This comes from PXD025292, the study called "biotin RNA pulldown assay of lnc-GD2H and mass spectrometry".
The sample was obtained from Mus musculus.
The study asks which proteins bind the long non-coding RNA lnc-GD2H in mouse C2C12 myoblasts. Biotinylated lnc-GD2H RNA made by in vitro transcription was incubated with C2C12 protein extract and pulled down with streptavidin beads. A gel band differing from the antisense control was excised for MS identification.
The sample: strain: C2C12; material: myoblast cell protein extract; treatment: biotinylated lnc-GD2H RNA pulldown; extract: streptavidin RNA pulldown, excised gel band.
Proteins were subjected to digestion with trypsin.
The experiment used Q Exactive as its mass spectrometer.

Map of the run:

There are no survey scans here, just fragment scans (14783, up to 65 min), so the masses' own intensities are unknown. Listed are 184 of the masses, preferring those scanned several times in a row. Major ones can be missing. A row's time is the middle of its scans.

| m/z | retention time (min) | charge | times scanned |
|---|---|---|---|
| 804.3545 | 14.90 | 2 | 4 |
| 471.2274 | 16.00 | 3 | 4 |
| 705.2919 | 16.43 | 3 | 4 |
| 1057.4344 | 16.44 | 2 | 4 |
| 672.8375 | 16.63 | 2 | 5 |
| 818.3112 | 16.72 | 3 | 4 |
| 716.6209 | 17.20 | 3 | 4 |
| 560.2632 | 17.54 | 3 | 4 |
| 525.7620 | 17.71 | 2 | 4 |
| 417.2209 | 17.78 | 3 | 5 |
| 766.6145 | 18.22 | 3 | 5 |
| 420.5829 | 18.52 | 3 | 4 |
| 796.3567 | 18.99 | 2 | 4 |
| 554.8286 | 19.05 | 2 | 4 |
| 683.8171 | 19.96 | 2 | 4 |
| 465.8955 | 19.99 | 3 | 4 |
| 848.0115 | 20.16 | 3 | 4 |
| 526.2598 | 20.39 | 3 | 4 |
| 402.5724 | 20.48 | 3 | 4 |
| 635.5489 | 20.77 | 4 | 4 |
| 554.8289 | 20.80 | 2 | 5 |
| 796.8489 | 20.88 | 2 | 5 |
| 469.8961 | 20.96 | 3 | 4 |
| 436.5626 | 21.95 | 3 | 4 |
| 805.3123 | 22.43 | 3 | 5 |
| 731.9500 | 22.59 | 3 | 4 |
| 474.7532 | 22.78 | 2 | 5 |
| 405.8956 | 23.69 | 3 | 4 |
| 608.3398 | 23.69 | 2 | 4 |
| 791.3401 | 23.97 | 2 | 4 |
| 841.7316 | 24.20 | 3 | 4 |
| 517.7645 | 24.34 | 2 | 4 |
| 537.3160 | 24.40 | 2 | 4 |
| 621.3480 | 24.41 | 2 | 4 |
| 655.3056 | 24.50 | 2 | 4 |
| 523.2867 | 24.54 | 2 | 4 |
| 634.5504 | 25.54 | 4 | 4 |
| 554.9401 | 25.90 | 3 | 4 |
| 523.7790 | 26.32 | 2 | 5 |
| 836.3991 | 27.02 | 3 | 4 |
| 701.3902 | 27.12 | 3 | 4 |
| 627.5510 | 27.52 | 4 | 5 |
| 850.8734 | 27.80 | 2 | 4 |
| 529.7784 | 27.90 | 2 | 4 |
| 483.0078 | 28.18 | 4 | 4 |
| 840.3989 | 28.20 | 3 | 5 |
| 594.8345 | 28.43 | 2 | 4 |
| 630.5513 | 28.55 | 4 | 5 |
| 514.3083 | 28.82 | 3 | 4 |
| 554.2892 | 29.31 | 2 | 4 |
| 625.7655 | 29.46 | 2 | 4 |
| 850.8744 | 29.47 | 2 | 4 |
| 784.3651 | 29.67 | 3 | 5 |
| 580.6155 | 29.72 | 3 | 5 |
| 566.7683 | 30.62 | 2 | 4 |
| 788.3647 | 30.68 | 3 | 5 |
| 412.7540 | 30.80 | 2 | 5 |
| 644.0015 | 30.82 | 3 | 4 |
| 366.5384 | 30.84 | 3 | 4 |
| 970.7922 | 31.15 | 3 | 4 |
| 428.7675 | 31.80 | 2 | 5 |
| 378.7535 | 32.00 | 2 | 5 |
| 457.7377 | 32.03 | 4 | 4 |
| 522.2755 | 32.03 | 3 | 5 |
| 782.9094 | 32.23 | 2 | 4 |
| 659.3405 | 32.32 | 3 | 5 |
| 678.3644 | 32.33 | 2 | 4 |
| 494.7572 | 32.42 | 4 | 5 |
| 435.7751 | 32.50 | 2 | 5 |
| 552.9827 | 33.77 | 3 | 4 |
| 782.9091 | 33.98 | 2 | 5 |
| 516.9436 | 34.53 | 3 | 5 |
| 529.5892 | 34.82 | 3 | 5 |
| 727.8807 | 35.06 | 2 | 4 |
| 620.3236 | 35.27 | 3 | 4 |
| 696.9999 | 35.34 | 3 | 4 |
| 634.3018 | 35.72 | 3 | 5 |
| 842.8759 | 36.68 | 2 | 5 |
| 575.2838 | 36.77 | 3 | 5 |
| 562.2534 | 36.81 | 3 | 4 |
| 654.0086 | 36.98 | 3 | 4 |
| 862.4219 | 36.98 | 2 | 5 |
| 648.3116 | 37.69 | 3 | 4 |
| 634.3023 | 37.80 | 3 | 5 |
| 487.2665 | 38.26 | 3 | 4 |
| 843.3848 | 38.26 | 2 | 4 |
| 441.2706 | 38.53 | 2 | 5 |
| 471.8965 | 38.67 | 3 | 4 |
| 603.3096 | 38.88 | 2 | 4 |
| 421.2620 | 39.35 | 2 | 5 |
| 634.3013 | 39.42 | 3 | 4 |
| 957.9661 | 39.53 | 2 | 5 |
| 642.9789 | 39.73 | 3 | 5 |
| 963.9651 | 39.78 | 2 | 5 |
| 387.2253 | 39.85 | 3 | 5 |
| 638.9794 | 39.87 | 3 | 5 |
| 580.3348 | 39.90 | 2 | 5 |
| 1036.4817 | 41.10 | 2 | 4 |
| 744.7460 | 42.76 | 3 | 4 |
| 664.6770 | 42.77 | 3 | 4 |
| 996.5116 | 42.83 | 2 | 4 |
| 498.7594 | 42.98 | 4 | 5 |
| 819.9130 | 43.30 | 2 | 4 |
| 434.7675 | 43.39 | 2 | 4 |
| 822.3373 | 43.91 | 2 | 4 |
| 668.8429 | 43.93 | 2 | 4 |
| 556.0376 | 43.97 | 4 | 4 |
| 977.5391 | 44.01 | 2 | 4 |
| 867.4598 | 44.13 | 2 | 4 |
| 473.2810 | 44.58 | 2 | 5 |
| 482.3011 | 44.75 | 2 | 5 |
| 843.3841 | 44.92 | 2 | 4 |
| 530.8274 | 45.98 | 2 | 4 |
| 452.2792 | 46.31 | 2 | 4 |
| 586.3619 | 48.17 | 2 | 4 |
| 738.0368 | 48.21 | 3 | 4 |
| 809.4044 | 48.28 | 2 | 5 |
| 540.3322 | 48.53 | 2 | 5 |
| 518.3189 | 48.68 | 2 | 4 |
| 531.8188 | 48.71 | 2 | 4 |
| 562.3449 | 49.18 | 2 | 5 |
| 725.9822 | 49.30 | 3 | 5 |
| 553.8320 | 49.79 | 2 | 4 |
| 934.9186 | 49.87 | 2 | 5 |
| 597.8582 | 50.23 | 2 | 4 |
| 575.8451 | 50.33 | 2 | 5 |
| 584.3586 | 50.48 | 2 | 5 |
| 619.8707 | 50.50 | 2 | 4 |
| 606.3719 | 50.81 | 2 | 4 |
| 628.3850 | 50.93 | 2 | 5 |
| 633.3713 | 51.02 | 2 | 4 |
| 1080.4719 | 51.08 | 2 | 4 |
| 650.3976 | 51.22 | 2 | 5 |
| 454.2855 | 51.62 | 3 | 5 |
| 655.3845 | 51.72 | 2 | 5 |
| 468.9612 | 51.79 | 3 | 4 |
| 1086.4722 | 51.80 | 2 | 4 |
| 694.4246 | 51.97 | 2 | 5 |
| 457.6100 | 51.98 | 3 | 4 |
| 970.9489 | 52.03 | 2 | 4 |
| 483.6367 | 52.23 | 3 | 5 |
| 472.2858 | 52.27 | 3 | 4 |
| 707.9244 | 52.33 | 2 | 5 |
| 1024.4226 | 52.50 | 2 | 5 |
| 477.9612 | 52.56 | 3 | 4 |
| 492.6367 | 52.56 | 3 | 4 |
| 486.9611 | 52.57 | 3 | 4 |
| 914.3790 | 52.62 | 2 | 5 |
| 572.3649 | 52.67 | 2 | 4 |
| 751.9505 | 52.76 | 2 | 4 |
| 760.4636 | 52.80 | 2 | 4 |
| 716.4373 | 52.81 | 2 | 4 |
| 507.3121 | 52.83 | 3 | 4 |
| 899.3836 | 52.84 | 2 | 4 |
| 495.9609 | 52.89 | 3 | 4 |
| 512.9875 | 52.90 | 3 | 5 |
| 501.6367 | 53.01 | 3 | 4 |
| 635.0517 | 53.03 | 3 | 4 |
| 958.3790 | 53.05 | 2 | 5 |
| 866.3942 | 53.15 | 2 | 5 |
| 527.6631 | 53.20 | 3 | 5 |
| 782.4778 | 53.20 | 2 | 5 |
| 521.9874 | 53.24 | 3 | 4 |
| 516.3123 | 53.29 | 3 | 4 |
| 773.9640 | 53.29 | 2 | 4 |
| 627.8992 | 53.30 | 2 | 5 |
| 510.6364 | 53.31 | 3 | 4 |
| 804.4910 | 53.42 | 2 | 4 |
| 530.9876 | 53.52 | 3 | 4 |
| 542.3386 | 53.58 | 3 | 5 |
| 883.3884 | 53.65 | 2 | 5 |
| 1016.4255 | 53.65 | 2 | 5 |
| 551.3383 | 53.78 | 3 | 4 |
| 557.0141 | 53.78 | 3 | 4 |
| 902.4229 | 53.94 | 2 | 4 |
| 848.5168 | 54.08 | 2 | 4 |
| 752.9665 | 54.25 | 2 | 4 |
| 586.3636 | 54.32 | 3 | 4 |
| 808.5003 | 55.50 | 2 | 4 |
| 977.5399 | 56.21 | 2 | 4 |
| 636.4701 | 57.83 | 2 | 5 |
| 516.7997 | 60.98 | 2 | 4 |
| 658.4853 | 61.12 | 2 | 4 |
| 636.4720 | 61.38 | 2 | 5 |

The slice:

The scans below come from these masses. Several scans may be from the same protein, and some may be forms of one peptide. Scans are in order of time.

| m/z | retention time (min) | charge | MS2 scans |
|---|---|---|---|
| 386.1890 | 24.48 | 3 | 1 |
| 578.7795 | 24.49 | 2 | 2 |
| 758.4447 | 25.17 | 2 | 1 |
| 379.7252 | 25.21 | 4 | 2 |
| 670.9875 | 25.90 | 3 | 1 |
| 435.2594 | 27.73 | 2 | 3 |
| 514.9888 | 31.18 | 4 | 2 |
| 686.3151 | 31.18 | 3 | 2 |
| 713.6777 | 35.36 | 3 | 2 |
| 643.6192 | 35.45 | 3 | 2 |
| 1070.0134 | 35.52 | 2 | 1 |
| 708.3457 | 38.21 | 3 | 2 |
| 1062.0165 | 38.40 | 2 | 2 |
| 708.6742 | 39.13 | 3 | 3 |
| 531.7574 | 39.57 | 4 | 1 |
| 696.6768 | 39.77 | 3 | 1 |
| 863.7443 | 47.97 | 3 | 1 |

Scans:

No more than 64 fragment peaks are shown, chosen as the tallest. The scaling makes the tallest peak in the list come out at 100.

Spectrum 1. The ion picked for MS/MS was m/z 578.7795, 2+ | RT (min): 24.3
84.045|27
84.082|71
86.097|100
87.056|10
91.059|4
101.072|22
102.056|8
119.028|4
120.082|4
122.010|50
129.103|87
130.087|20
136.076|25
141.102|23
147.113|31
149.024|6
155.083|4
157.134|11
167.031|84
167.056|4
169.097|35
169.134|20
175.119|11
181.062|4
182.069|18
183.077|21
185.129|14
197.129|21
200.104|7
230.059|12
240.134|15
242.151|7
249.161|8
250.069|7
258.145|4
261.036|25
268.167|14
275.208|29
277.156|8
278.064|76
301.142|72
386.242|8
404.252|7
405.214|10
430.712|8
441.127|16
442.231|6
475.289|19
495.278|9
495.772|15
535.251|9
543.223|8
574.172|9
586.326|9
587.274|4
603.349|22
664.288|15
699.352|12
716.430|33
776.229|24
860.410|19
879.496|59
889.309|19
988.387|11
Identified fragments:
| m/z | ion |
|---|---|
| 84.045 | E-H2O immonium |
| 84.082 | K-NH3 immonium |
| 86.097 | L/I immonium |
| 101.072 | Q immonium |
| 102.056 | E immonium |
| 122.010 | a1 |
| 129.103 | y1-H2O |
| 130.087 | y1-NH3 |
| 136.076 | Y immonium |
| 147.113 | y1 |
| 200.104 | int(QA) |
| 240.134 | int(EK-H2O) |
| 242.151 | int(LQ) |
| 249.161 | int(YL-CO) |
| 250.069 | a2 |
| 258.145 | int(EK) |
| 261.036 | b2-NH3 |
| 275.208 | y2 |
| 277.156 | int(YL) |
| 278.064 | b2 |
| 386.242 | y3-H2O |
| 404.252 | y3 |
| 405.214 | int(QYL) |
| 441.127 | b3 |
| 442.231 | int(LQAE) |
| 475.289 | y4 |
| 495.278 | y8-H2O++ |
| 495.772 | y8-NH3++ |
| 586.326 | y5-NH3 |
| 603.349 | y5 |
| 716.430 | y6 |
| 879.496 | y7 |
Best candidate: C[Methylthio]QYLQAEKK - 99%
Protein: Myosin-9 (Myh9, Q8VDD5)

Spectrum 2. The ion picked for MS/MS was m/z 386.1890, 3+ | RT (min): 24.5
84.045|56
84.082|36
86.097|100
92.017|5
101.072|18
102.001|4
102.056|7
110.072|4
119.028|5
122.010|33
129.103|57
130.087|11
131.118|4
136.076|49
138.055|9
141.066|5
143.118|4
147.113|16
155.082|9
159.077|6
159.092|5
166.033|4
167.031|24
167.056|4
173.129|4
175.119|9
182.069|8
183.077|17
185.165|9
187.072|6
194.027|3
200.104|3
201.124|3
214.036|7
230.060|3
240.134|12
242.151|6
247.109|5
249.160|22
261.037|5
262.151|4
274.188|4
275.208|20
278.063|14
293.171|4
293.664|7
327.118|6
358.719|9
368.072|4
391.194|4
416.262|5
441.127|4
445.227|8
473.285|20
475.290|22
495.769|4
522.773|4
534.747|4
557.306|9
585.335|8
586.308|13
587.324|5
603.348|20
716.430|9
Same neutral mass as scan 1, at another charge and at about the same time. Shared peaks include that scan's b2, b3, y1, y2, y4, y5 and y6.
Identified fragments:
| m/z | ion |
|---|---|
| 84.045 | E-H2O immonium |
| 84.082 | K-NH3 immonium |
| 86.097 | L/I immonium |
| 101.072 | Q immonium |
| 102.056 | E immonium |
| 122.010 | a1 |
| 129.103 | y1-H2O |
| 130.087 | y1-NH3 |
| 136.076 | Y immonium |
| 147.113 | y1 |
| 200.104 | int(QA) |
| 242.151 | int(LQ) |
| 261.037 | b2-NH3 |
| 275.208 | y2 |
| 278.063 | b2 |
| 293.171 | y5-H2O++ |
| 293.664 | y5-NH3++ |
| 358.719 | y6++ |
| 441.127 | b3 |
| 475.290 | y4 |
| 495.769 | y8-NH3++ |
| 585.335 | y5-H2O |
| 603.348 | y5 |
| 716.430 | y6 |
Best candidate: C[Methylthio]QYLQAEKK - 99%
Protein: Myosin-9 (Myh9, Q8VDD5)

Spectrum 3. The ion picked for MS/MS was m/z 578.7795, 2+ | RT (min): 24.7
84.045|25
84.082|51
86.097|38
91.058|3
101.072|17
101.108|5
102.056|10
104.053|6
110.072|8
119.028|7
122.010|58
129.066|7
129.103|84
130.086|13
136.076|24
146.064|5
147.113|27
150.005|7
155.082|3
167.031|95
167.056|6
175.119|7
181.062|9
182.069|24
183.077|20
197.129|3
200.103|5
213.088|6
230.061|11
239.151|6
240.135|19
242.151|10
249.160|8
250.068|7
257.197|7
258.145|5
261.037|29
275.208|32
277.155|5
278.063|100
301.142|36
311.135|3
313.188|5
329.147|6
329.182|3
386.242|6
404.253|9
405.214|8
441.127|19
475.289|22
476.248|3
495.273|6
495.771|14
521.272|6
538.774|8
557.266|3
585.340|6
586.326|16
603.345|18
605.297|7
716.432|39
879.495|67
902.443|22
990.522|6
Same precursor as scan 1 and at about the same time. The peaks in common include that scan's b3, y1, y2, y3, y4, y5, y6 and y7.
Identified fragments:
| m/z | ion |
|---|---|
| 84.045 | E-H2O immonium |
| 84.082 | K-NH3 immonium |
| 86.097 | L/I immonium |
| 101.072 | Q immonium |
| 101.108 | K immonium |
| 102.056 | E immonium |
| 122.010 | a1 |
| 129.103 | y1-H2O |
| 130.086 | y1-NH3 |
| 136.076 | Y immonium |
| 147.113 | y1 |
| 200.103 | int(QA) |
| 240.135 | int(EK-H2O) |
| 242.151 | int(LQ) |
| 249.160 | int(YL-CO) |
| 250.068 | a2 |
| 257.197 | y2-H2O |
| 258.145 | int(EK) |
| 261.037 | b2-NH3 |
| 275.208 | y2 |
| 277.155 | int(YL) |
| 278.063 | b2 |
| 311.135 | int(QAE-H2O) |
| 313.188 | int(LQA) |
| 329.147 | int(QAE) |
| 329.182 | int(AEK) |
| 386.242 | y3-H2O |
| 404.253 | y3 |
| 405.214 | int(QYL) |
| 441.127 | b3 |
| 475.289 | y4 |
| 476.248 | int(YLQA) |
| 495.273 | y8-H2O++ |
| 495.771 | y8-NH3++ |
| 585.340 | y5-H2O |
| 586.326 | y5-NH3 |
| 603.345 | y5 |
| 716.432 | y6 |
| 879.495 | y7 |
| 990.522 | y8-NH3 |
Best candidate: C[Methylthio]QYLQAEKK - 99%
Protein: Myosin-9 (Myh9, Q8VDD5)

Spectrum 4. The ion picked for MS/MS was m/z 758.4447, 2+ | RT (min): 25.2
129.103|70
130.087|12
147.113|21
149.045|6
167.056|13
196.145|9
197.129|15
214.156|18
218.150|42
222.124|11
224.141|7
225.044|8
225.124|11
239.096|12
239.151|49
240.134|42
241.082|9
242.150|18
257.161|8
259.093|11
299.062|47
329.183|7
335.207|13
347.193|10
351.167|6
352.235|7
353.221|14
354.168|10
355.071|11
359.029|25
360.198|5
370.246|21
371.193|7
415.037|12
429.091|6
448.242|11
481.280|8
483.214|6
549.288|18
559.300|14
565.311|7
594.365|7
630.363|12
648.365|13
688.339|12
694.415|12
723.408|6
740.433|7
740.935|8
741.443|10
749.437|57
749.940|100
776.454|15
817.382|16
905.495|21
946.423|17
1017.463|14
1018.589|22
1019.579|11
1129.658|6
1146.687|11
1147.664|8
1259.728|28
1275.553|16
Identified fragments:
| m/z | ion |
|---|---|
| 129.103 | y1-H2O |
| 130.087 | y1-NH3 |
| 147.113 | y1 |
| 214.156 | int(LQ-CO) |
| 218.150 | y2 |
| 239.151 | b2-H2O |
| 240.134 | b2-NH3 |
| 242.150 | int(LQ) |
| 257.161 | b2 |
| 329.183 | y3-H2O |
| 347.193 | y3 |
| 352.235 | b3-H2O |
| 353.221 | b3-NH3 |
| 370.246 | b3 |
| 371.193 | int(QLE) |
| 448.242 | y4 |
| 481.280 | b4-NH3 |
| 549.288 | y5 |
| 565.311 | y10-NH3++ |
| 594.365 | b5-NH3 |
| 630.363 | y11++ |
| 648.365 | y6 |
| 694.415 | y12++ |
| 723.408 | b6-NH3 |
| 740.433 | b6 |
| 749.437 | precursor-H2O++ |
| 749.940 | precursor-H2O++ 13C |
| 776.454 | y7 |
| 905.495 | y8 |
| 1018.589 | y9 |
| 1259.728 | y11 |
Best candidate: QKLQLEKVTTEAK - 99%
Protein: Myosin-9 (Myh9, Q8VDD5) (or a close relative)

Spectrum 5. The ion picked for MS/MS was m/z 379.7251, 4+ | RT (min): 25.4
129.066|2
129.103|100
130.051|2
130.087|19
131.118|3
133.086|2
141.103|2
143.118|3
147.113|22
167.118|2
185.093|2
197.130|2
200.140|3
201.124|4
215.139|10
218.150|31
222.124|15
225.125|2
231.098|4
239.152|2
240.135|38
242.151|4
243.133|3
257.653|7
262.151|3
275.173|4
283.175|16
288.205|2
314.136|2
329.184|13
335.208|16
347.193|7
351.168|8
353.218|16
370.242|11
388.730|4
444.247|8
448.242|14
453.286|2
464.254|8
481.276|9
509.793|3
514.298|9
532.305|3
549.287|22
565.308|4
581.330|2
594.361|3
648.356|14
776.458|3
The same neutral mass as scan 4, in a different charge state and at about the same time. Shared peaks include that scan's b3, y1, y2, y3, y4, y5, y6 and y7.
Identified fragments:
| m/z | ion |
|---|---|
| 129.103 | y1-H2O |
| 130.087 | y1-NH3 |
| 147.113 | y1 |
| 200.140 | y2-H2O |
| 201.124 | y2-NH3 |
| 215.139 | int(LE-CO) |
| 218.150 | y2 |
| 225.125 | int(LE-H2O) |
| 231.098 | int(TE) |
| 239.152 | b2-H2O |
| 240.135 | b2-NH3 |
| 242.151 | int(LQ) |
| 243.133 | int(LE) |
| 329.184 | y3-H2O |
| 347.193 | y3 |
| 353.218 | b3-NH3 |
| 370.242 | b3 |
| 388.730 | y7++ |
| 444.247 | y8-H2O++ |
| 448.242 | y4 |
| 481.276 | b4-NH3 |
| 509.793 | y9++ |
| 549.287 | y5 |
| 565.308 | y10-NH3++ |
| 594.361 | b5-NH3 |
| 648.356 | y6 |
| 776.458 | y7 |
Best candidate: QKLQLEKVTTEAK - 99%
Protein: Myosin-9 (Myh9, Q8VDD5) (or a close relative)

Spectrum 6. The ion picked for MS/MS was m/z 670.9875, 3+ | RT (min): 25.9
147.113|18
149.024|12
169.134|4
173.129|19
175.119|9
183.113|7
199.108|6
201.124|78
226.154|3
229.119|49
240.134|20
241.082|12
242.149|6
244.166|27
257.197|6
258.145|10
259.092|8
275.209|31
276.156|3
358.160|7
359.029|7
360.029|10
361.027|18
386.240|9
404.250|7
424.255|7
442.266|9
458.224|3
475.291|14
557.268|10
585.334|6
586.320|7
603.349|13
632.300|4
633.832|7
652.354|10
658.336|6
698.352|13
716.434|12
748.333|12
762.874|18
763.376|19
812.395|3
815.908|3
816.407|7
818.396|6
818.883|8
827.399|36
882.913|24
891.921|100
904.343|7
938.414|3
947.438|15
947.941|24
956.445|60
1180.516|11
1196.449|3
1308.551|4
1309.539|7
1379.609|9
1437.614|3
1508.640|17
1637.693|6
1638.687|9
Against scan 2, the neutral mass is about 854.40 Da heavier. Recurring here: that scan's y1, y2, y4, y5 and y6.
Identified fragments:
| m/z | ion |
|---|---|
| 147.113 | y1 |
| 201.124 | a2 |
| 229.119 | b2 |
| 240.134 | int(EK-H2O) |
| 241.082 | int(EE-H2O) |
| 242.149 | int(LQ) |
| 257.197 | y2-H2O |
| 258.145 | int(EK) |
| 259.092 | int(EE) |
| 275.209 | y2 |
| 358.160 | b3 |
| 386.240 | y3-H2O |
| 404.250 | y3 |
| 475.291 | y4 |
| 585.334 | y5-H2O |
| 586.320 | y5-NH3 |
| 603.349 | y5 |
| 633.832 | y10++ |
| 698.352 | y11++ |
| 716.434 | y6 |
| 762.874 | y12++ |
| 763.376 | y12++ 13C |
| 818.396 | y13-H2O++ |
| 818.883 | y13-NH3++ |
| 827.399 | y13++ |
| 882.913 | y14-H2O++ |
| 891.921 | y14++ |
| 947.438 | y15-H2O++ |
| 947.941 | y15-NH3++ |
| 956.445 | y15++ |
Best candidate: VEEEEERCQYLQAEKK - 99%
Protein: Myosin-9 (Myh9, Q8VDD5)

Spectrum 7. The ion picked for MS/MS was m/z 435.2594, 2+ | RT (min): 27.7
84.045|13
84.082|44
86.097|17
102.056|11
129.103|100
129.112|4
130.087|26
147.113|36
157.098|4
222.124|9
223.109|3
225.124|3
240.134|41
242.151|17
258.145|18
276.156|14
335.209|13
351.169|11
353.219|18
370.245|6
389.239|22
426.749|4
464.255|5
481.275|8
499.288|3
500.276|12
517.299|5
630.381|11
Identified fragments:
| m/z | ion |
|---|---|
| 84.045 | a1 |
| 84.082 | K-NH3 immonium |
| 86.097 | L/I immonium |
| 102.056 | E immonium |
| 129.103 | y1-H2O |
| 130.087 | y1-NH3 |
| 147.113 | y1 |
| 222.124 | b2-H2O |
| 223.109 | b2-NH3 |
| 240.134 | b2 |
| 242.151 | int(LQ) |
| 258.145 | y2-H2O |
| 276.156 | y2 |
| 335.209 | b3-H2O |
| 353.219 | b3 |
| 370.245 | int(KLQ) |
| 389.239 | y3 |
| 426.749 | precursor-NH3++ |
| 464.255 | b4-NH3 |
| 481.275 | b4 |
| 499.288 | y4-H2O |
| 500.276 | y4-NH3 |
| 517.299 | y4 |
| 630.381 | y5 |
Best candidate: [Gln->pyro-Glu]-QKLQLEK - 99%
Protein: Myosin-9 (Myh9, Q8VDD5) (or a close relative)

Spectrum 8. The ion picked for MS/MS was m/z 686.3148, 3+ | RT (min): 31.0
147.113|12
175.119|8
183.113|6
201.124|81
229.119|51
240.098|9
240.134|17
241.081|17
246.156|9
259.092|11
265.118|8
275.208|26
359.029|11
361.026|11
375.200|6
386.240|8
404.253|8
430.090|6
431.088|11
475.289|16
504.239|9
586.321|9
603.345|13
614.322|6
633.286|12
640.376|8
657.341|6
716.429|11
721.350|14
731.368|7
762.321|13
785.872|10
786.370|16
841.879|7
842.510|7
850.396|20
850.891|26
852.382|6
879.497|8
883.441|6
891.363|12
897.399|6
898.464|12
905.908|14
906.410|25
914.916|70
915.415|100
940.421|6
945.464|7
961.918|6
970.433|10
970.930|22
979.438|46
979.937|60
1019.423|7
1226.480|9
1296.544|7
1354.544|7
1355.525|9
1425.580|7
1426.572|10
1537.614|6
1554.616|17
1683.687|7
Compared with scan 6, the neutral mass is about 45.98 Da heavier. Recurring here: scan 6's b2, y1, y2, y3, y4, y5 and y6. Moved by the same mass, divided by the ion's charge: scan 6's y11++ to 721.350, y12++ to 785.872, y13++ to 850.396, y14++ to 914.916, y15++ to 979.438.
Identified fragments:
| m/z | ion |
|---|---|
| 147.113 | y1 |
| 201.124 | a2 |
| 229.119 | b2 |
| 241.081 | int(EE-H2O) |
| 259.092 | int(EE) |
| 275.208 | y2 |
| 386.240 | y3-H2O |
| 404.253 | y3 |
| 475.289 | y4 |
| 586.321 | y5-NH3 |
| 603.345 | y5 |
| 716.429 | y6 |
| 721.350 | y11++ |
| 785.872 | y12++ |
| 786.370 | y12++ 13C |
| 841.879 | y13-NH3++ |
| 850.396 | y13++ |
| 850.891 | y13++ 13C |
| 879.497 | y7 |
| 905.908 | y14-H2O++ |
| 906.410 | y14-NH3++ |
| 914.916 | y14++ |
| 915.415 | y14++ 13C |
| 970.433 | y15-H2O++ |
| 970.930 | y15-NH3++ |
| 979.438 | y15++ |
| 979.937 | y15++ 13C |
Best candidate: VEEEEERC[Methylthio]QYLQAEKK - 99%
Protein: Myosin-9 (Myh9, Q8VDD5)

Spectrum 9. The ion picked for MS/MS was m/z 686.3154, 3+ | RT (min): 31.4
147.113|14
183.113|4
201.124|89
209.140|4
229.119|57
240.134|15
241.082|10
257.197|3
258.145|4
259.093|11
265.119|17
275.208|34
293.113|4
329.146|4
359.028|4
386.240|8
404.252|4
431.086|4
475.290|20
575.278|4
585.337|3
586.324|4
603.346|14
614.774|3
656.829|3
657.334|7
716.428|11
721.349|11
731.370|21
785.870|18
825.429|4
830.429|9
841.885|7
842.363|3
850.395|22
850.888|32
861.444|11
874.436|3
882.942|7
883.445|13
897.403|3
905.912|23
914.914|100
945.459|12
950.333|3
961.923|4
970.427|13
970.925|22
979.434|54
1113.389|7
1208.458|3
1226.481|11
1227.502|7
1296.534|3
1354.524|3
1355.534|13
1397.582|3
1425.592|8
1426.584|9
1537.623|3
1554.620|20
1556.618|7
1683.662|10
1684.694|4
The same precursor as scan 8 and at about the same time. The peaks in common include that scan's y4, y5, y6, y11++, y12++, y13++, y14++ and y15++.
Identified fragments:
| m/z | ion |
|---|---|
| 147.113 | y1 |
| 201.124 | a2 |
| 229.119 | b2 |
| 240.134 | int(EK-H2O) |
| 241.082 | int(EE-H2O) |
| 257.197 | y2-H2O |
| 258.145 | int(EK) |
| 259.093 | int(EE) |
| 275.208 | y2 |
| 329.146 | int(QAE) |
| 386.240 | y3-H2O |
| 404.252 | y3 |
| 475.290 | y4 |
| 585.337 | y5-H2O |
| 586.324 | y5-NH3 |
| 603.346 | y5 |
| 656.829 | y10++ |
| 716.428 | y6 |
| 721.349 | y11++ |
| 785.870 | y12++ |
| 841.885 | y13-NH3++ |
| 850.395 | y13++ |
| 905.912 | y14-H2O++ |
| 914.914 | y14++ |
| 970.427 | y15-H2O++ |
| 970.925 | y15-NH3++ |
| 979.434 | y15++ |
Best candidate: VEEEEERC[Methylthio]QYLQAEKK - 99%
Protein: Myosin-9 (Myh9, Q8VDD5)

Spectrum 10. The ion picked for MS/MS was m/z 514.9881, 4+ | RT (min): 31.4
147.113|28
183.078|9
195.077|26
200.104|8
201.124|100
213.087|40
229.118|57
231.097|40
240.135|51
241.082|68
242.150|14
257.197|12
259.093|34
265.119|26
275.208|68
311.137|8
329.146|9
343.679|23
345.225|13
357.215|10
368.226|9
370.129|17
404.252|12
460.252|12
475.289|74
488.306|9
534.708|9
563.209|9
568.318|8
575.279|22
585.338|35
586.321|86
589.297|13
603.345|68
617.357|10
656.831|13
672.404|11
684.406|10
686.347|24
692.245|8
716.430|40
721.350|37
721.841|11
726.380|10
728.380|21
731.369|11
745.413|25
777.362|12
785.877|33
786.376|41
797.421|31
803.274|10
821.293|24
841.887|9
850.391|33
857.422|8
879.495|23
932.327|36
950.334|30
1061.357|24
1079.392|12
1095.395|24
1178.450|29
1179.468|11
Same neutral mass as scan 8, at another charge and at about the same time. The peaks in common include that scan's y3, y4, y5, y6, y7, y11++, y12++ and y13++.
Identified fragments:
| m/z | ion |
|---|---|
| 147.113 | y1 |
| 200.104 | int(QA) |
| 201.124 | a2 |
| 229.118 | b2 |
| 231.097 | int(EE-CO) |
| 241.082 | int(EE-H2O) |
| 242.150 | int(LQ) |
| 257.197 | y2-H2O |
| 259.093 | int(EE) |
| 275.208 | y2 |
| 311.137 | int(QAE-H2O) |
| 329.146 | int(QAE) |
| 404.252 | y3 |
| 475.289 | y4 |
| 563.209 | int(ERC[Methylthio]Q) |
| 585.338 | y5-H2O |
| 586.321 | y5-NH3 |
| 603.345 | y5 |
| 656.831 | y10++ |
| 716.430 | y6 |
| 721.350 | y11++ |
| 777.362 | y12-NH3++ |
| 785.877 | y12++ |
| 786.376 | y12++ 13C |
| 841.887 | y13-NH3++ |
| 850.391 | y13++ |
| 879.495 | y7 |
| 1178.450 | b9 |
Best candidate: VEEEEERC[Methylthio]QYLQAEKK - 99%
Protein: Myosin-9 (Myh9, Q8VDD5)

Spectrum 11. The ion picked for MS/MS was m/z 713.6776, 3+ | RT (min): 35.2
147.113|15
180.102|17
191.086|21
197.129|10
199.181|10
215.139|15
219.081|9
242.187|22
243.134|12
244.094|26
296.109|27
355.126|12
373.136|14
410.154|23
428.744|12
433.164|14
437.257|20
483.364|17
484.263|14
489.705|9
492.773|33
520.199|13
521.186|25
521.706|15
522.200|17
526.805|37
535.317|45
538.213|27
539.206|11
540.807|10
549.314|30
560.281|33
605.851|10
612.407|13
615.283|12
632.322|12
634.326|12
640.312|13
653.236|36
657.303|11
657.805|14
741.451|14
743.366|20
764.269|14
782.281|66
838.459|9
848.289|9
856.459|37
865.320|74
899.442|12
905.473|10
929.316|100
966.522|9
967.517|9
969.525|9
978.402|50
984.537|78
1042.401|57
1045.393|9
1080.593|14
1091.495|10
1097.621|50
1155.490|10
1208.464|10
Identified fragments:
| m/z | ion |
|---|---|
| 147.113 | y1 |
| 215.139 | int(LE-CO) |
| 242.187 | b2 |
| 243.134 | int(LE) |
| 244.094 | int(DQ) |
| 296.109 | y2 |
| 355.126 | int(EDQ-H2O) |
| 373.136 | int(EDQ) |
| 410.154 | y3 |
| 428.744 | b7++ |
| 483.364 | b4 |
| 484.263 | b8-NH3++ |
| 489.705 | y8-CH4SO++ |
| 492.773 | b8++ |
| 520.199 | y4-H2O |
| 521.186 | y4-NH3 |
| 521.706 | y8++ |
| 538.213 | y4 |
| 540.807 | b9-NH3++ |
| 549.314 | b9++ |
| 605.851 | b10++ |
| 612.407 | b5 |
| 653.236 | y5 |
| 741.451 | b6 |
| 764.269 | y6-H2O |
| 782.281 | y6 |
| 838.459 | b7-H2O |
| 865.320 | y7-CH4SO |
| 929.316 | y7 |
| 966.522 | b8-H2O |
| 967.517 | b8-NH3 |
| 978.402 | y8-CH4SO |
| 984.537 | b8 |
| 1042.401 | y8 |
| 1080.593 | b9-NH3 |
| 1097.621 | b9 |
| 1155.490 | y9 |
Best candidate: LKKLEEDQIIM[Oxidation]EDQNC[Methylthio]K - 99%
Protein: Myosin-9 (Myh9, Q8VDD5)

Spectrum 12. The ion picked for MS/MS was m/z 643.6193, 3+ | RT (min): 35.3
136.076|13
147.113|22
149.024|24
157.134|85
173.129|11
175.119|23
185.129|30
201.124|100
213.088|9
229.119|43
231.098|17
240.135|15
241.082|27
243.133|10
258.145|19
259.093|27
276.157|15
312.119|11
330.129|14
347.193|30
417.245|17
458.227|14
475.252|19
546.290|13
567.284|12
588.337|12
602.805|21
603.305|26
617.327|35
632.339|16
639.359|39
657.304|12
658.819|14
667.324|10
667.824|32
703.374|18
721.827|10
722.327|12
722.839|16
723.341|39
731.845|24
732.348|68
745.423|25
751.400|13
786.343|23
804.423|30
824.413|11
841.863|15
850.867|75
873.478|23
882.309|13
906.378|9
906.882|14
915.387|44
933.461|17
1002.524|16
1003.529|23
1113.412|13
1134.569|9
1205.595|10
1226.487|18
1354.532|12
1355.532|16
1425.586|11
Against scan 6, the neutral mass is about 82.10 Da lighter. The peaks in common include that scan's b2 and y1. Shifted by that mass, divided by the ion's charge: that scan's y11++ to 657.304 (y10++ here), y12++ to 721.827 (y11++ here), y13++ to 786.343 (y12++ here), y14++ to 850.867 (y13++ here), y15++ to 915.387 (y14++ here).
Identified fragments:
| m/z | ion |
|---|---|
| 136.076 | Y immonium |
| 147.113 | y1 |
| 201.124 | a2 |
| 229.119 | b2 |
| 258.145 | y2-H2O |
| 276.157 | y2 |
| 347.193 | y3 |
| 458.227 | y4-NH3 |
| 475.252 | y4 |
| 588.337 | y5 |
| 657.304 | y10++ |
| 721.827 | y11++ |
| 722.327 | y11++ 13C |
| 751.400 | y6 |
| 786.343 | y12++ |
| 841.863 | y13-H2O++ |
| 850.867 | y13++ |
| 906.378 | y14-H2O++ |
| 906.882 | y14-NH3++ |
| 915.387 | y14++ |
Best candidate: VEEEEERC[Methylthio]QYLQAEK - 99%
Protein: Myosin-9 (Myh9, Q8VDD5)
Apparently also in the isolation window: KM[Oxidation]EDGVGC[Methylthio]LETAEEAKR [z=3] - y1 175.119, y5 632.339, y6 703.374, y7 804.423, y8 933.461

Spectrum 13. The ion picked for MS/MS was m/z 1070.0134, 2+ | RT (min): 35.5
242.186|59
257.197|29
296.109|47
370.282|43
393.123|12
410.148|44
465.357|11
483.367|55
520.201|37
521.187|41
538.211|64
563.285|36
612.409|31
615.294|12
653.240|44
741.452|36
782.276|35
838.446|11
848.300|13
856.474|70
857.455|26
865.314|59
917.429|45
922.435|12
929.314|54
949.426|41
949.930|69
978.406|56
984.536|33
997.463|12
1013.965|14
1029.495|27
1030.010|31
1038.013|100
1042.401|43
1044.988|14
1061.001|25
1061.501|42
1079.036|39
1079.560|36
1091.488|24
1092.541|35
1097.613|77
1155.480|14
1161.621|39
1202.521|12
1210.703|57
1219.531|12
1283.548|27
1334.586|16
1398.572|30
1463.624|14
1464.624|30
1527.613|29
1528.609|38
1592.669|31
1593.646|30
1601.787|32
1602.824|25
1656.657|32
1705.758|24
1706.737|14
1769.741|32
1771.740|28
Same neutral mass as scan 11, at another charge and at about the same time. Shared peaks include that scan's y2, y3, y4, y5, y6, y7, y8 and y9.
Identified fragments:
| m/z | ion |
|---|---|
| 242.186 | b2 |
| 257.197 | int(KK) |
| 296.109 | y2 |
| 370.282 | b3 |
| 393.123 | y3-NH3 |
| 410.148 | y3 |
| 465.357 | b4-H2O |
| 483.367 | b4 |
| 520.201 | y4-H2O |
| 521.187 | y4-NH3 |
| 538.211 | y4 |
| 612.409 | b5 |
| 653.240 | y5 |
| 741.452 | b6 |
| 782.276 | y6 |
| 856.474 | b7 |
| 865.314 | y7-CH4SO |
| 929.314 | y7 |
| 949.426 | y15++ |
| 949.930 | y15++ 13C |
| 978.406 | y8-CH4SO |
| 984.536 | b8 |
| 1038.013 | precursor-CH4SO++ |
| 1042.401 | y8 |
| 1061.001 | precursor-H2O++ |
| 1061.501 | precursor-NH3++ |
| 1091.488 | y9-CH4SO |
| 1097.613 | b9 |
| 1155.480 | y9 |
| 1210.703 | b10 |
| 1283.548 | y10 |
| 1398.572 | y11 |
| 1463.624 | y12-CH4SO |
| 1527.613 | y12 |
| 1528.609 | y12 13C |
| 1601.787 | b13 |
| 1656.657 | y13 |
| 1769.741 | y14 |
Best candidate: LKKLEEDQIIM[Oxidation]EDQNC[Methylthio]K - 99%
Protein: Myosin-9 (Myh9, Q8VDD5)

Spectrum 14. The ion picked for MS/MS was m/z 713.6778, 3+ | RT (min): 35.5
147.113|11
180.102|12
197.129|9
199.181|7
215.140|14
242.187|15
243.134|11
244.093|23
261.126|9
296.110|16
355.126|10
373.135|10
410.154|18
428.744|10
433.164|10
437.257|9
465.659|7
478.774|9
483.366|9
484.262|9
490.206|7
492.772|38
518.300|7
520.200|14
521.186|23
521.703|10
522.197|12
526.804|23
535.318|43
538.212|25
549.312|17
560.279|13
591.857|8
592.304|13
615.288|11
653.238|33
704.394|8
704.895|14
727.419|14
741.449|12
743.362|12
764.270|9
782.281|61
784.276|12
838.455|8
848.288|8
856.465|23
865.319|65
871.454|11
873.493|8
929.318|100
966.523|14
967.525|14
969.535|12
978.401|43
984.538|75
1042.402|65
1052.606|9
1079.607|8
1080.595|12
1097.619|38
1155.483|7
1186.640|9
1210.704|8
The same precursor as scan 11 and at about the same time. The peaks in common include scan 11's y3, y4, y5, y6, y7, y8, y8++ and y9.
Identified fragments:
| m/z | ion |
|---|---|
| 147.113 | y1 |
| 215.140 | int(LE-CO) |
| 242.187 | b2 |
| 243.134 | int(LE) |
| 244.093 | int(DQ) |
| 261.126 | int(IM[Oxidation]) |
| 296.110 | y2 |
| 355.126 | int(EDQ-H2O) |
| 373.135 | int(EDQ) |
| 410.154 | y3 |
| 428.744 | b7++ |
| 483.366 | b4 |
| 484.262 | b8-NH3++ |
| 492.772 | b8++ |
| 520.200 | y4-H2O |
| 521.186 | y4-NH3 |
| 521.703 | y8++ |
| 538.212 | y4 |
| 549.312 | b9++ |
| 653.238 | y5 |
| 741.449 | b6 |
| 764.270 | y6-H2O |
| 782.281 | y6 |
| 865.319 | y7-CH4SO |
| 929.318 | y7 |
| 966.523 | b8-H2O |
| 967.525 | b8-H2O 13C |
| 978.401 | y8-CH4SO |
| 984.538 | b8 |
| 1042.402 | y8 |
| 1079.607 | b9-H2O |
| 1080.595 | b9-NH3 |
| 1097.619 | b9 |
| 1155.483 | y9 |
| 1210.704 | b10 |
Best candidate: LKKLEEDQIIM[Oxidation]EDQNC[Methylthio]K - 99%
Protein: Myosin-9 (Myh9, Q8VDD5)

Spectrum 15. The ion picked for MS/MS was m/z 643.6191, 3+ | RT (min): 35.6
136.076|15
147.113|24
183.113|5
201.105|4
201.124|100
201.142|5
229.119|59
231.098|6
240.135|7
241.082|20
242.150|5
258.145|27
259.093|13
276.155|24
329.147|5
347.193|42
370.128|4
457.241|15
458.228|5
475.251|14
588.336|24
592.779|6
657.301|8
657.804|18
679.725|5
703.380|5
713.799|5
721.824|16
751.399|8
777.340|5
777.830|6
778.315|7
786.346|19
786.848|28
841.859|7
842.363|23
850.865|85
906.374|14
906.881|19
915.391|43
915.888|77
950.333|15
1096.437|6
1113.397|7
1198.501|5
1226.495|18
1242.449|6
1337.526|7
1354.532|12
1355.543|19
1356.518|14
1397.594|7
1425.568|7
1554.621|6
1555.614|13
Same precursor as scan 12 and at about the same time. Shared peaks include that scan's y4, y5, y6, y10++, y11++, y12++, y13++ and y14++.
Identified fragments:
| m/z | ion |
|---|---|
| 136.076 | Y immonium |
| 147.113 | y1 |
| 201.124 | a2 |
| 229.119 | b2 |
| 231.098 | int(EE-CO) |
| 241.082 | int(EE-H2O) |
| 242.150 | int(LQ) |
| 258.145 | y2-H2O |
| 259.093 | int(EE) |
| 276.155 | y2 |
| 329.147 | int(QAE) |
| 347.193 | y3 |
| 457.241 | y4-H2O |
| 458.228 | y4-NH3 |
| 475.251 | y4 |
| 588.336 | y5 |
| 592.779 | y9++ |
| 657.301 | y10++ |
| 721.824 | y11++ |
| 751.399 | y6 |
| 777.340 | y12-H2O++ |
| 777.830 | y12-NH3++ |
| 786.346 | y12++ |
| 786.848 | y12++ 13C |
| 841.859 | y13-H2O++ |
| 850.865 | y13++ |
| 906.881 | y14-NH3++ |
| 915.391 | y14++ |
| 915.888 | y14++ 13C |
Best candidate: VEEEEERC[Methylthio]QYLQAEK - 99%
Protein: Myosin-9 (Myh9, Q8VDD5)

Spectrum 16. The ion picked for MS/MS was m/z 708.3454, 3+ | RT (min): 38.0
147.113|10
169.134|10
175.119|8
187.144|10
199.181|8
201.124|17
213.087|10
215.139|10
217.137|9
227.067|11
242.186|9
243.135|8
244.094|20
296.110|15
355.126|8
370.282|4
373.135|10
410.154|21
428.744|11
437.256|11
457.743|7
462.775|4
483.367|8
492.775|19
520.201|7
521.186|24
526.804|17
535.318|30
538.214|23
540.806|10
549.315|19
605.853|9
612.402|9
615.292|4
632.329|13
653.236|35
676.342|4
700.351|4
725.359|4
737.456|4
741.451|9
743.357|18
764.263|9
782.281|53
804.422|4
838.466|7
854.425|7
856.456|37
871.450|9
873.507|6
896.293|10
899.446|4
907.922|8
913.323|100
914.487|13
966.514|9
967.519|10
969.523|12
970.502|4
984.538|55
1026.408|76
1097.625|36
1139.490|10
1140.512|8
Relative to scan 11, this peptide measures about 16.00 Da lighter. Shared peaks include scan 11's b9++, b10++, y1, y2, y3, y4, y5 and y6. Shifted by that mass: scan 11's y7 to 913.323, y8 to 1026.408, y9 to 1139.490.
Identified fragments:
| m/z | ion |
|---|---|
| 147.113 | y1 |
| 215.139 | int(LE-CO) |
| 242.186 | b2 |
| 243.135 | int(LE) |
| 244.094 | int(DQ) |
| 296.110 | y2 |
| 355.126 | int(EDQ-H2O) |
| 370.282 | b3 |
| 373.135 | int(EDQ) |
| 410.154 | y3 |
| 428.744 | b7++ |
| 483.367 | b4 |
| 492.775 | b8++ |
| 520.201 | y4-H2O |
| 521.186 | y4-NH3 |
| 538.214 | y4 |
| 540.806 | b9-NH3++ |
| 549.315 | b9++ |
| 605.853 | b10++ |
| 612.402 | b5 |
| 653.236 | y5 |
| 741.451 | b6 |
| 782.281 | y6 |
| 838.466 | b7-H2O |
| 896.293 | y7-NH3 |
| 913.323 | y7 |
| 967.519 | b8-NH3 |
| 984.538 | b8 |
| 1026.408 | y8 |
| 1097.625 | b9 |
| 1139.490 | y9 |
Best candidate: LKKLEEDQIIMEDQNC[Methylthio]K - 99%
Protein: Myosin-9 (Myh9, Q8VDD5)

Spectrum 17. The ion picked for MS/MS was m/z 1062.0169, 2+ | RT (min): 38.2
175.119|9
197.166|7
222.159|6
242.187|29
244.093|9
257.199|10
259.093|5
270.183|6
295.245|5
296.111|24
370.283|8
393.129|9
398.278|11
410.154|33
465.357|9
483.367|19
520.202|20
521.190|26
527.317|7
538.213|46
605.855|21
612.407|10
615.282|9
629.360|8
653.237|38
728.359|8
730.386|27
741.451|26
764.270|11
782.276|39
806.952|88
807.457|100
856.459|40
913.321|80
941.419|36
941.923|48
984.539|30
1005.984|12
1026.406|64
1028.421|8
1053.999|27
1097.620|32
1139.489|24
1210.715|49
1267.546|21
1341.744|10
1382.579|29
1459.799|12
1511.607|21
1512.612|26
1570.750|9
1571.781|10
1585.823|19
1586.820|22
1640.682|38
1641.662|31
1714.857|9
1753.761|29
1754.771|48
Same neutral mass as scan 16, at another charge and at about the same time. The peaks in common include scan 16's y2, y3, y4, y5, y6, y7, y8 and y9.
Identified fragments:
| m/z | ion |
|---|---|
| 242.187 | b2 |
| 244.093 | int(DQ) |
| 257.199 | int(KK) |
| 259.093 | int(EE) |
| 296.111 | y2 |
| 370.283 | b3 |
| 393.129 | y3-NH3 |
| 410.154 | y3 |
| 465.357 | b4-H2O |
| 483.367 | b4 |
| 520.202 | y4-H2O |
| 521.190 | y4-NH3 |
| 538.213 | y4 |
| 605.855 | b10++ |
| 612.407 | b5 |
| 653.237 | y5 |
| 741.451 | b6 |
| 764.270 | y6-H2O |
| 782.276 | y6 |
| 913.321 | y7 |
| 941.419 | y15++ |
| 941.923 | y15++ 13C |
| 984.539 | b8 |
| 1026.406 | y8 |
| 1097.620 | b9 |
| 1139.489 | y9 |
| 1210.715 | b10 |
| 1267.546 | y10 |
| 1341.744 | b11 |
| 1382.579 | y11 |
| 1511.607 | y12 |
| 1512.612 | y12 13C |
| 1585.823 | b13 |
| 1586.820 | b13 13C |
| 1640.682 | y13 |
| 1753.761 | y14 |
| 1754.771 | y14 13C |
Best candidate: LKKLEEDQIIMEDQNC[Methylthio]K - 99%
Protein: Myosin-9 (Myh9, Q8VDD5)

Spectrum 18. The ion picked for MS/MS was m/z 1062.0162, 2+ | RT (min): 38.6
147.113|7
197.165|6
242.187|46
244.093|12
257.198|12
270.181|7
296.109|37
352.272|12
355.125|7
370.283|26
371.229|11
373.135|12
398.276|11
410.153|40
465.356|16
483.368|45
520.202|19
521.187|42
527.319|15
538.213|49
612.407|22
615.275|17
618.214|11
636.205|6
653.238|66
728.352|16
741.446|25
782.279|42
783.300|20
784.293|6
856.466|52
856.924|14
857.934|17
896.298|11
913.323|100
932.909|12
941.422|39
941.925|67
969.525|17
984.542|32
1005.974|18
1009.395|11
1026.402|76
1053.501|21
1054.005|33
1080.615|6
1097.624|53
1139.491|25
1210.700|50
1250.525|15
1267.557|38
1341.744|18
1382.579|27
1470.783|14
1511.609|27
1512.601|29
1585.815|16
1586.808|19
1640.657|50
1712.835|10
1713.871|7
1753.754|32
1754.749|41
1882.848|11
Same precursor as scan 17 and at about the same time. The peaks in common include scan 17's y8, y9, y10, y11, y12, y13, y14 and y15++.
Identified fragments:
| m/z | ion |
|---|---|
| 147.113 | y1 |
| 242.187 | b2 |
| 244.093 | int(DQ) |
| 257.198 | int(KK) |
| 296.109 | y2 |
| 352.272 | b3-H2O |
| 355.125 | int(EDQ-H2O) |
| 370.283 | b3 |
| 371.229 | int(KLE) |
| 373.135 | int(EDQ) |
| 410.153 | y3 |
| 465.356 | b4-H2O |
| 483.368 | b4 |
| 520.202 | y4-H2O |
| 521.187 | y4-NH3 |
| 538.213 | y4 |
| 612.407 | b5 |
| 636.205 | y5-NH3 |
| 653.238 | y5 |
| 741.446 | b6 |
| 782.279 | y6 |
| 856.466 | b7 |
| 896.298 | y7-NH3 |
| 913.323 | y7 |
| 932.909 | y15-NH3++ |
| 941.422 | y15++ |
| 941.925 | y15++ 13C |
| 984.542 | b8 |
| 1026.402 | y8 |
| 1053.501 | precursor-NH3++ |
| 1054.005 | precursor-NH3++ 13C |
| 1097.624 | b9 |
| 1139.491 | y9 |
| 1210.700 | b10 |
| 1250.525 | y10-NH3 |
| 1267.557 | y10 |
| 1341.744 | b11 |
| 1382.579 | y11 |
| 1470.783 | b12 |
| 1511.609 | y12 |
| 1512.601 | y12 13C |
| 1585.815 | b13 |
| 1586.808 | b13 13C |
| 1640.657 | y13 |
| 1713.871 | b14 |
| 1753.754 | y14 |
| 1754.749 | y14 13C |
Best candidate: LKKLEEDQIIMEDQNC[Methylthio]K - 99%
Protein: Myosin-9 (Myh9, Q8VDD5)

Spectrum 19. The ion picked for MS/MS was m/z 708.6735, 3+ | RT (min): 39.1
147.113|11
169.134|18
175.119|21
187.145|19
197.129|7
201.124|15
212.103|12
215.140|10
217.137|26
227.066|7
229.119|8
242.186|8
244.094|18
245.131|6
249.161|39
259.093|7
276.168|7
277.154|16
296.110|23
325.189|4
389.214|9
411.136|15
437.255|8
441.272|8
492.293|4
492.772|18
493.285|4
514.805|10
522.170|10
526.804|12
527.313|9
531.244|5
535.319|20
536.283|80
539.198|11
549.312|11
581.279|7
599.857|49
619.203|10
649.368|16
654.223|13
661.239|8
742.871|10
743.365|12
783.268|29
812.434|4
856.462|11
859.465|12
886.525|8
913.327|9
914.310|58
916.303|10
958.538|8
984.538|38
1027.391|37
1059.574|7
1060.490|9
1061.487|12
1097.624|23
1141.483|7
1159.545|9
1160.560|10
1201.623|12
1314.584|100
Compared with scan 17, this peptide measures about 0.98 Da heavier. Recurring here: scan 17's b2, b8, b9 and y2. Moved by the same mass: that scan's y3 to 411.136, y4 to 539.198, y5 to 654.223, y6 to 783.268, y7 to 914.310.
Identified fragments:
| m/z | ion |
|---|---|
| 147.113 | y1 |
| 242.186 | b2 |
| 296.110 | y2 |
| 411.136 | y3 |
| 492.772 | b8++ |
| 522.170 | y4-NH3 |
| 539.198 | y4 |
| 549.312 | b9++ |
| 654.223 | y5 |
| 783.268 | y6 |
| 914.310 | y7 |
| 984.538 | b8 |
| 1027.391 | y8 |
| 1097.624 | b9 |
Best candidate: LKKLEEDQIIMEDQN[Deamidated]C[Methylthio]K - 98%
Protein: Myosin-9 (Myh9, Q8VDD5)

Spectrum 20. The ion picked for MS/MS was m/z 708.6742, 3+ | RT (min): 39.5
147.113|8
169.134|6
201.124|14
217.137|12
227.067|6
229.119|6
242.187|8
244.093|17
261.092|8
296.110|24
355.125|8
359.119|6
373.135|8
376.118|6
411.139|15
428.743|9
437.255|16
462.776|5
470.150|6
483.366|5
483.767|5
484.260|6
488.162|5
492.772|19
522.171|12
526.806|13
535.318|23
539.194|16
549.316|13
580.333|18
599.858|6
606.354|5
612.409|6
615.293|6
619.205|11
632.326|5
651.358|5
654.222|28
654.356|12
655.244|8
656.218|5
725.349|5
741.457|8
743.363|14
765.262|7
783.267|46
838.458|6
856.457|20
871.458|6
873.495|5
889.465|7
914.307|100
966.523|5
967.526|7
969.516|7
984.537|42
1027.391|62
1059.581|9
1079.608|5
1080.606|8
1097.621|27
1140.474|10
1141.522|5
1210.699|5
Same precursor as scan 19 and at about the same time. Recurring here: scan 19's y1, y2, y3, y4, y5, y6, y7 and y8.
Identified fragments:
| m/z | ion |
|---|---|
| 147.113 | y1 |
| 242.187 | b2 |
| 244.093 | int(DQ) |
| 261.092 | int(ME) |
| 296.110 | y2 |
| 355.125 | int(EDQ-H2O) |
| 359.119 | int(DQN[Deamidated]) |
| 373.135 | int(EDQ) |
| 376.118 | int(MED) |
| 411.139 | y3 |
| 428.743 | b7++ |
| 483.366 | b4 |
| 483.767 | b8-H2O++ |
| 484.260 | b8-NH3++ |
| 488.162 | int(EDQN[Deamidated]) |
| 492.772 | b8++ |
| 522.171 | y4-NH3 |
| 539.194 | y4 |
| 549.316 | b9++ |
| 612.409 | b5 |
| 654.222 | y5 |
| 741.457 | b6 |
| 765.262 | y6-H2O |
| 783.267 | y6 |
| 914.307 | y7 |
| 966.523 | b8-H2O |
| 984.537 | b8 |
| 1027.391 | y8 |
| 1079.608 | b9-H2O |
| 1097.621 | b9 |
| 1140.474 | y9 |
| 1210.699 | b10 |
Best candidate: LKKLEEDQIIMEDQN[Deamidated]C[Methylthio]K - 98%
Protein: Myosin-9 (Myh9, Q8VDD5)

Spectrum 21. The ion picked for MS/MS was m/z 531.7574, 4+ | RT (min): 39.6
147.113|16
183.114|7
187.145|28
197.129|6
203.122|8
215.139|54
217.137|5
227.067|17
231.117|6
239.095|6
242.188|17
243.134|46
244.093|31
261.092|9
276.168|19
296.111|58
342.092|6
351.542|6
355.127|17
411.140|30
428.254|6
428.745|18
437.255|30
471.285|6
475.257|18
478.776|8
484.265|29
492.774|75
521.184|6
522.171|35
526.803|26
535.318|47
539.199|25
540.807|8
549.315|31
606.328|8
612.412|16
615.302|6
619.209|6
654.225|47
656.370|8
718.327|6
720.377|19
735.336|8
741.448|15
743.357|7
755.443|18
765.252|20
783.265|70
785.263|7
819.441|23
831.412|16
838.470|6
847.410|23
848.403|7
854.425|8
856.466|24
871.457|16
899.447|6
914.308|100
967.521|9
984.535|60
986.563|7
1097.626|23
Same neutral mass as scan 20, in a different charge state and at about the same time. Recurring here: that scan's b9++, y1, y2, y3, y4, y5, y6 and y7.
Identified fragments:
| m/z | ion |
|---|---|
| 147.113 | y1 |
| 215.139 | int(LE-CO) |
| 242.188 | b2 |
| 243.134 | int(LE) |
| 244.093 | int(DQ) |
| 261.092 | int(ME) |
| 296.111 | y2 |
| 411.140 | y3 |
| 428.745 | b7++ |
| 484.265 | b8-NH3++ |
| 492.774 | b8++ |
| 521.184 | y4-H2O |
| 522.171 | y4-NH3 |
| 539.199 | y4 |
| 540.807 | b9-NH3++ |
| 549.315 | b9++ |
| 612.412 | b5 |
| 654.225 | y5 |
| 741.448 | b6 |
| 765.252 | y6-H2O |
| 783.265 | y6 |
| 838.470 | b7-H2O |
| 914.308 | y7 |
| 967.521 | b8-NH3 |
| 984.535 | b8 |
| 1097.626 | b9 |
Best candidate: LKKLEEDQIIMEDQN[Deamidated]C[Methylthio]K - 99%
Protein: Myosin-9 (Myh9, Q8VDD5)

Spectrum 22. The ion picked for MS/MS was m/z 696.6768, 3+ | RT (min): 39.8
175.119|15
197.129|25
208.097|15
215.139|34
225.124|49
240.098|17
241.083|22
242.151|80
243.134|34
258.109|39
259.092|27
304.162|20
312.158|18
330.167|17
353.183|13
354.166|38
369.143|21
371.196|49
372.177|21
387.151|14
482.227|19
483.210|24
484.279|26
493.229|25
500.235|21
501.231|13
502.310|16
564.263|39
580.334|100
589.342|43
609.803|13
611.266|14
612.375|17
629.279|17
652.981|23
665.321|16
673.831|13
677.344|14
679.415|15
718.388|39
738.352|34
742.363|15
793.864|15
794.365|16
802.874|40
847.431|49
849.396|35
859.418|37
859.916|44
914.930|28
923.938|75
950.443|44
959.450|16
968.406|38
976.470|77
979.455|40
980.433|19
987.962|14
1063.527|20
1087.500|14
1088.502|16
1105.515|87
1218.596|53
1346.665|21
Identified fragments:
| m/z | ion |
|---|---|
| 215.139 | int(EL-CO) |
| 225.124 | b2-NH3 |
| 240.098 | int(QE-H2O) |
| 241.083 | int(EE-H2O) |
| 242.151 | b2 |
| 243.134 | int(EL) |
| 258.109 | int(QE) |
| 259.092 | int(EE) |
| 353.183 | b3-H2O |
| 354.166 | b3-NH3 |
| 369.143 | int(EEQ-H2O) |
| 371.196 | b3 |
| 372.177 | int(ELE) |
| 387.151 | int(EEQ) |
| 484.279 | b4 |
| 500.235 | int(QELE) |
| 502.310 | y4 |
| 589.342 | y5 |
| 609.803 | y10++ |
| 665.321 | y11-NH3++ |
| 673.831 | y11++ |
| 718.388 | y6 |
| 738.352 | y12++ |
| 742.363 | b6 |
| 793.864 | y13-H2O++ |
| 794.365 | y13-NH3++ |
| 802.874 | y13++ |
| 847.431 | y7 |
| 859.418 | y14++ |
| 859.916 | y14++ 13C |
| 914.930 | y15-H2O++ |
| 923.938 | y15++ |
| 959.450 | y8-NH3 |
| 976.470 | y8 |
| 979.455 | y16-NH3++ |
| 987.962 | y16++ |
| 1087.500 | y9-H2O |
| 1088.502 | y9-H2O 13C |
| 1105.515 | y9 |
| 1218.596 | y10 |
| 1346.665 | y11 |
Best candidate: IQELEEQLEEEESARQK - 99%
Protein: Myosin-9 (Myh9, Q8VDD5)

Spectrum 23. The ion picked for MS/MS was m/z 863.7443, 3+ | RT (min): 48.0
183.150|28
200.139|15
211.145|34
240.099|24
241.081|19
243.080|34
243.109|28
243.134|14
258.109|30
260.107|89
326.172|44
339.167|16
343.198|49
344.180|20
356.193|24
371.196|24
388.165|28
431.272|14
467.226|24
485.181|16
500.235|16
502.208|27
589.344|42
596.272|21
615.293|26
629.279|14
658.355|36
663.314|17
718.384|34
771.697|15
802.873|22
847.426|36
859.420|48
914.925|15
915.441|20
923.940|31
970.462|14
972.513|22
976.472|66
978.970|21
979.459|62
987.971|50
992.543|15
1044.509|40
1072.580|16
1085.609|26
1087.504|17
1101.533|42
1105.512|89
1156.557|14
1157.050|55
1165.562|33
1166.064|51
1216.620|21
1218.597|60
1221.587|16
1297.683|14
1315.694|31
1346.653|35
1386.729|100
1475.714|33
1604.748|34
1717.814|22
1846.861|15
Against scan 22, the neutral mass is about 501.20 Da heavier. Shared peaks include scan 22's y8, y9, y10, y11, y13++, y14++, y15++ and y16++.
Identified fragments:
| m/z | ion |
|---|---|
| 240.099 | int(QE-H2O) |
| 243.080 | b2-NH3 |
| 243.109 | int(QN) |
| 243.134 | int(EL) |
| 258.109 | int(QE) |
| 260.107 | b2 |
| 356.193 | int(QNI) |
| 371.196 | int(IQE) |
| 388.165 | b3 |
| 431.272 | y3 |
| 485.181 | b4-NH3 |
| 500.235 | int(QELE) |
| 502.208 | b4 |
| 589.344 | y5 |
| 615.293 | b5 |
| 718.384 | y6 |
| 802.873 | y13++ |
| 847.426 | y7 |
| 859.420 | y14++ |
| 914.925 | y15-H2O++ |
| 923.940 | y15++ |
| 976.472 | y8 |
| 978.970 | y16-H2O++ |
| 979.459 | y16-NH3++ |
| 987.971 | y16++ |
| 1044.509 | y17++ |
| 1087.504 | y9-H2O |
| 1101.533 | y18++ |
| 1105.512 | y9 |
| 1156.557 | y19-H2O++ |
| 1157.050 | y19-NH3++ |
| 1165.562 | y19++ |
| 1166.064 | y19++ 13C |
| 1218.597 | y10 |
| 1346.653 | y11 |
| 1475.714 | y12 |
| 1604.748 | y13 |
| 1717.814 | y14 |
| 1846.861 | y15 |
Best candidate: MQQNIQELEEQLEEEESARQK - 99%
Protein: Myosin-9 (Myh9, Q8VDD5)

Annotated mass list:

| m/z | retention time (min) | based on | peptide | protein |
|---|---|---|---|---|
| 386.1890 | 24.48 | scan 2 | C[Methylthio]QYLQAEKK | Myh9 |
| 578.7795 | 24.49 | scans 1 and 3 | C[Methylthio]QYLQAEKK | Myh9 |
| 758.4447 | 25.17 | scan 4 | QKLQLEKVTTEAK | Myh9 (or a close relative) |
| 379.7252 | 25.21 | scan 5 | QKLQLEKVTTEAK | Myh9 (or a close relative) |
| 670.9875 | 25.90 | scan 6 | VEEEEERCQYLQAEKK | Myh9 |
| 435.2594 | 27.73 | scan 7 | [Gln->pyro-Glu]-QKLQLEK | Myh9 (or a close relative) |
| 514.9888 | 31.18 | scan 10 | VEEEEERC[Methylthio]QYLQAEKK | Myh9 |
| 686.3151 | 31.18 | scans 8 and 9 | VEEEEERC[Methylthio]QYLQAEKK | Myh9 |
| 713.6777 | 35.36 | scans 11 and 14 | LKKLEEDQIIM[Oxidation]EDQNC[Methylthio]K | Myh9 |
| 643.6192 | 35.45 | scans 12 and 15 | VEEEEERC[Methylthio]QYLQAEK | Myh9 |
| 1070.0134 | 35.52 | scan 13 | LKKLEEDQIIM[Oxidation]EDQNC[Methylthio]K | Myh9 |
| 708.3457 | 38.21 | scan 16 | LKKLEEDQIIMEDQNC[Methylthio]K | Myh9 |
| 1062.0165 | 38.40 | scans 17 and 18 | LKKLEEDQIIMEDQNC[Methylthio]K | Myh9 |
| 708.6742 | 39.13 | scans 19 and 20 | LKKLEEDQIIMEDQN[Deamidated]C[Methylthio]K | Myh9 |
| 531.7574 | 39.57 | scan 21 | LKKLEEDQIIMEDQN[Deamidated]C[Methylthio]K | Myh9 |
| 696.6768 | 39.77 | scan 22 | IQELEEQLEEEESARQK | Myh9 |
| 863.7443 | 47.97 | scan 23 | MQQNIQELEEQLEEEESARQK | Myh9 |

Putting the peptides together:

- Scans 1, 2, 3, 4, 5, 6, 7, 8, 9, 10, 11, 12, 13, 14, 15, 16, 17, 18, 19, 20, 21, 22 and 23: 8 peptides of Myosin-9 (Myh9, Q8VDD5). These scans cover residues 924-939 and 941-989 of its 1960 residues. 2 of the peptides could also come from a close relative.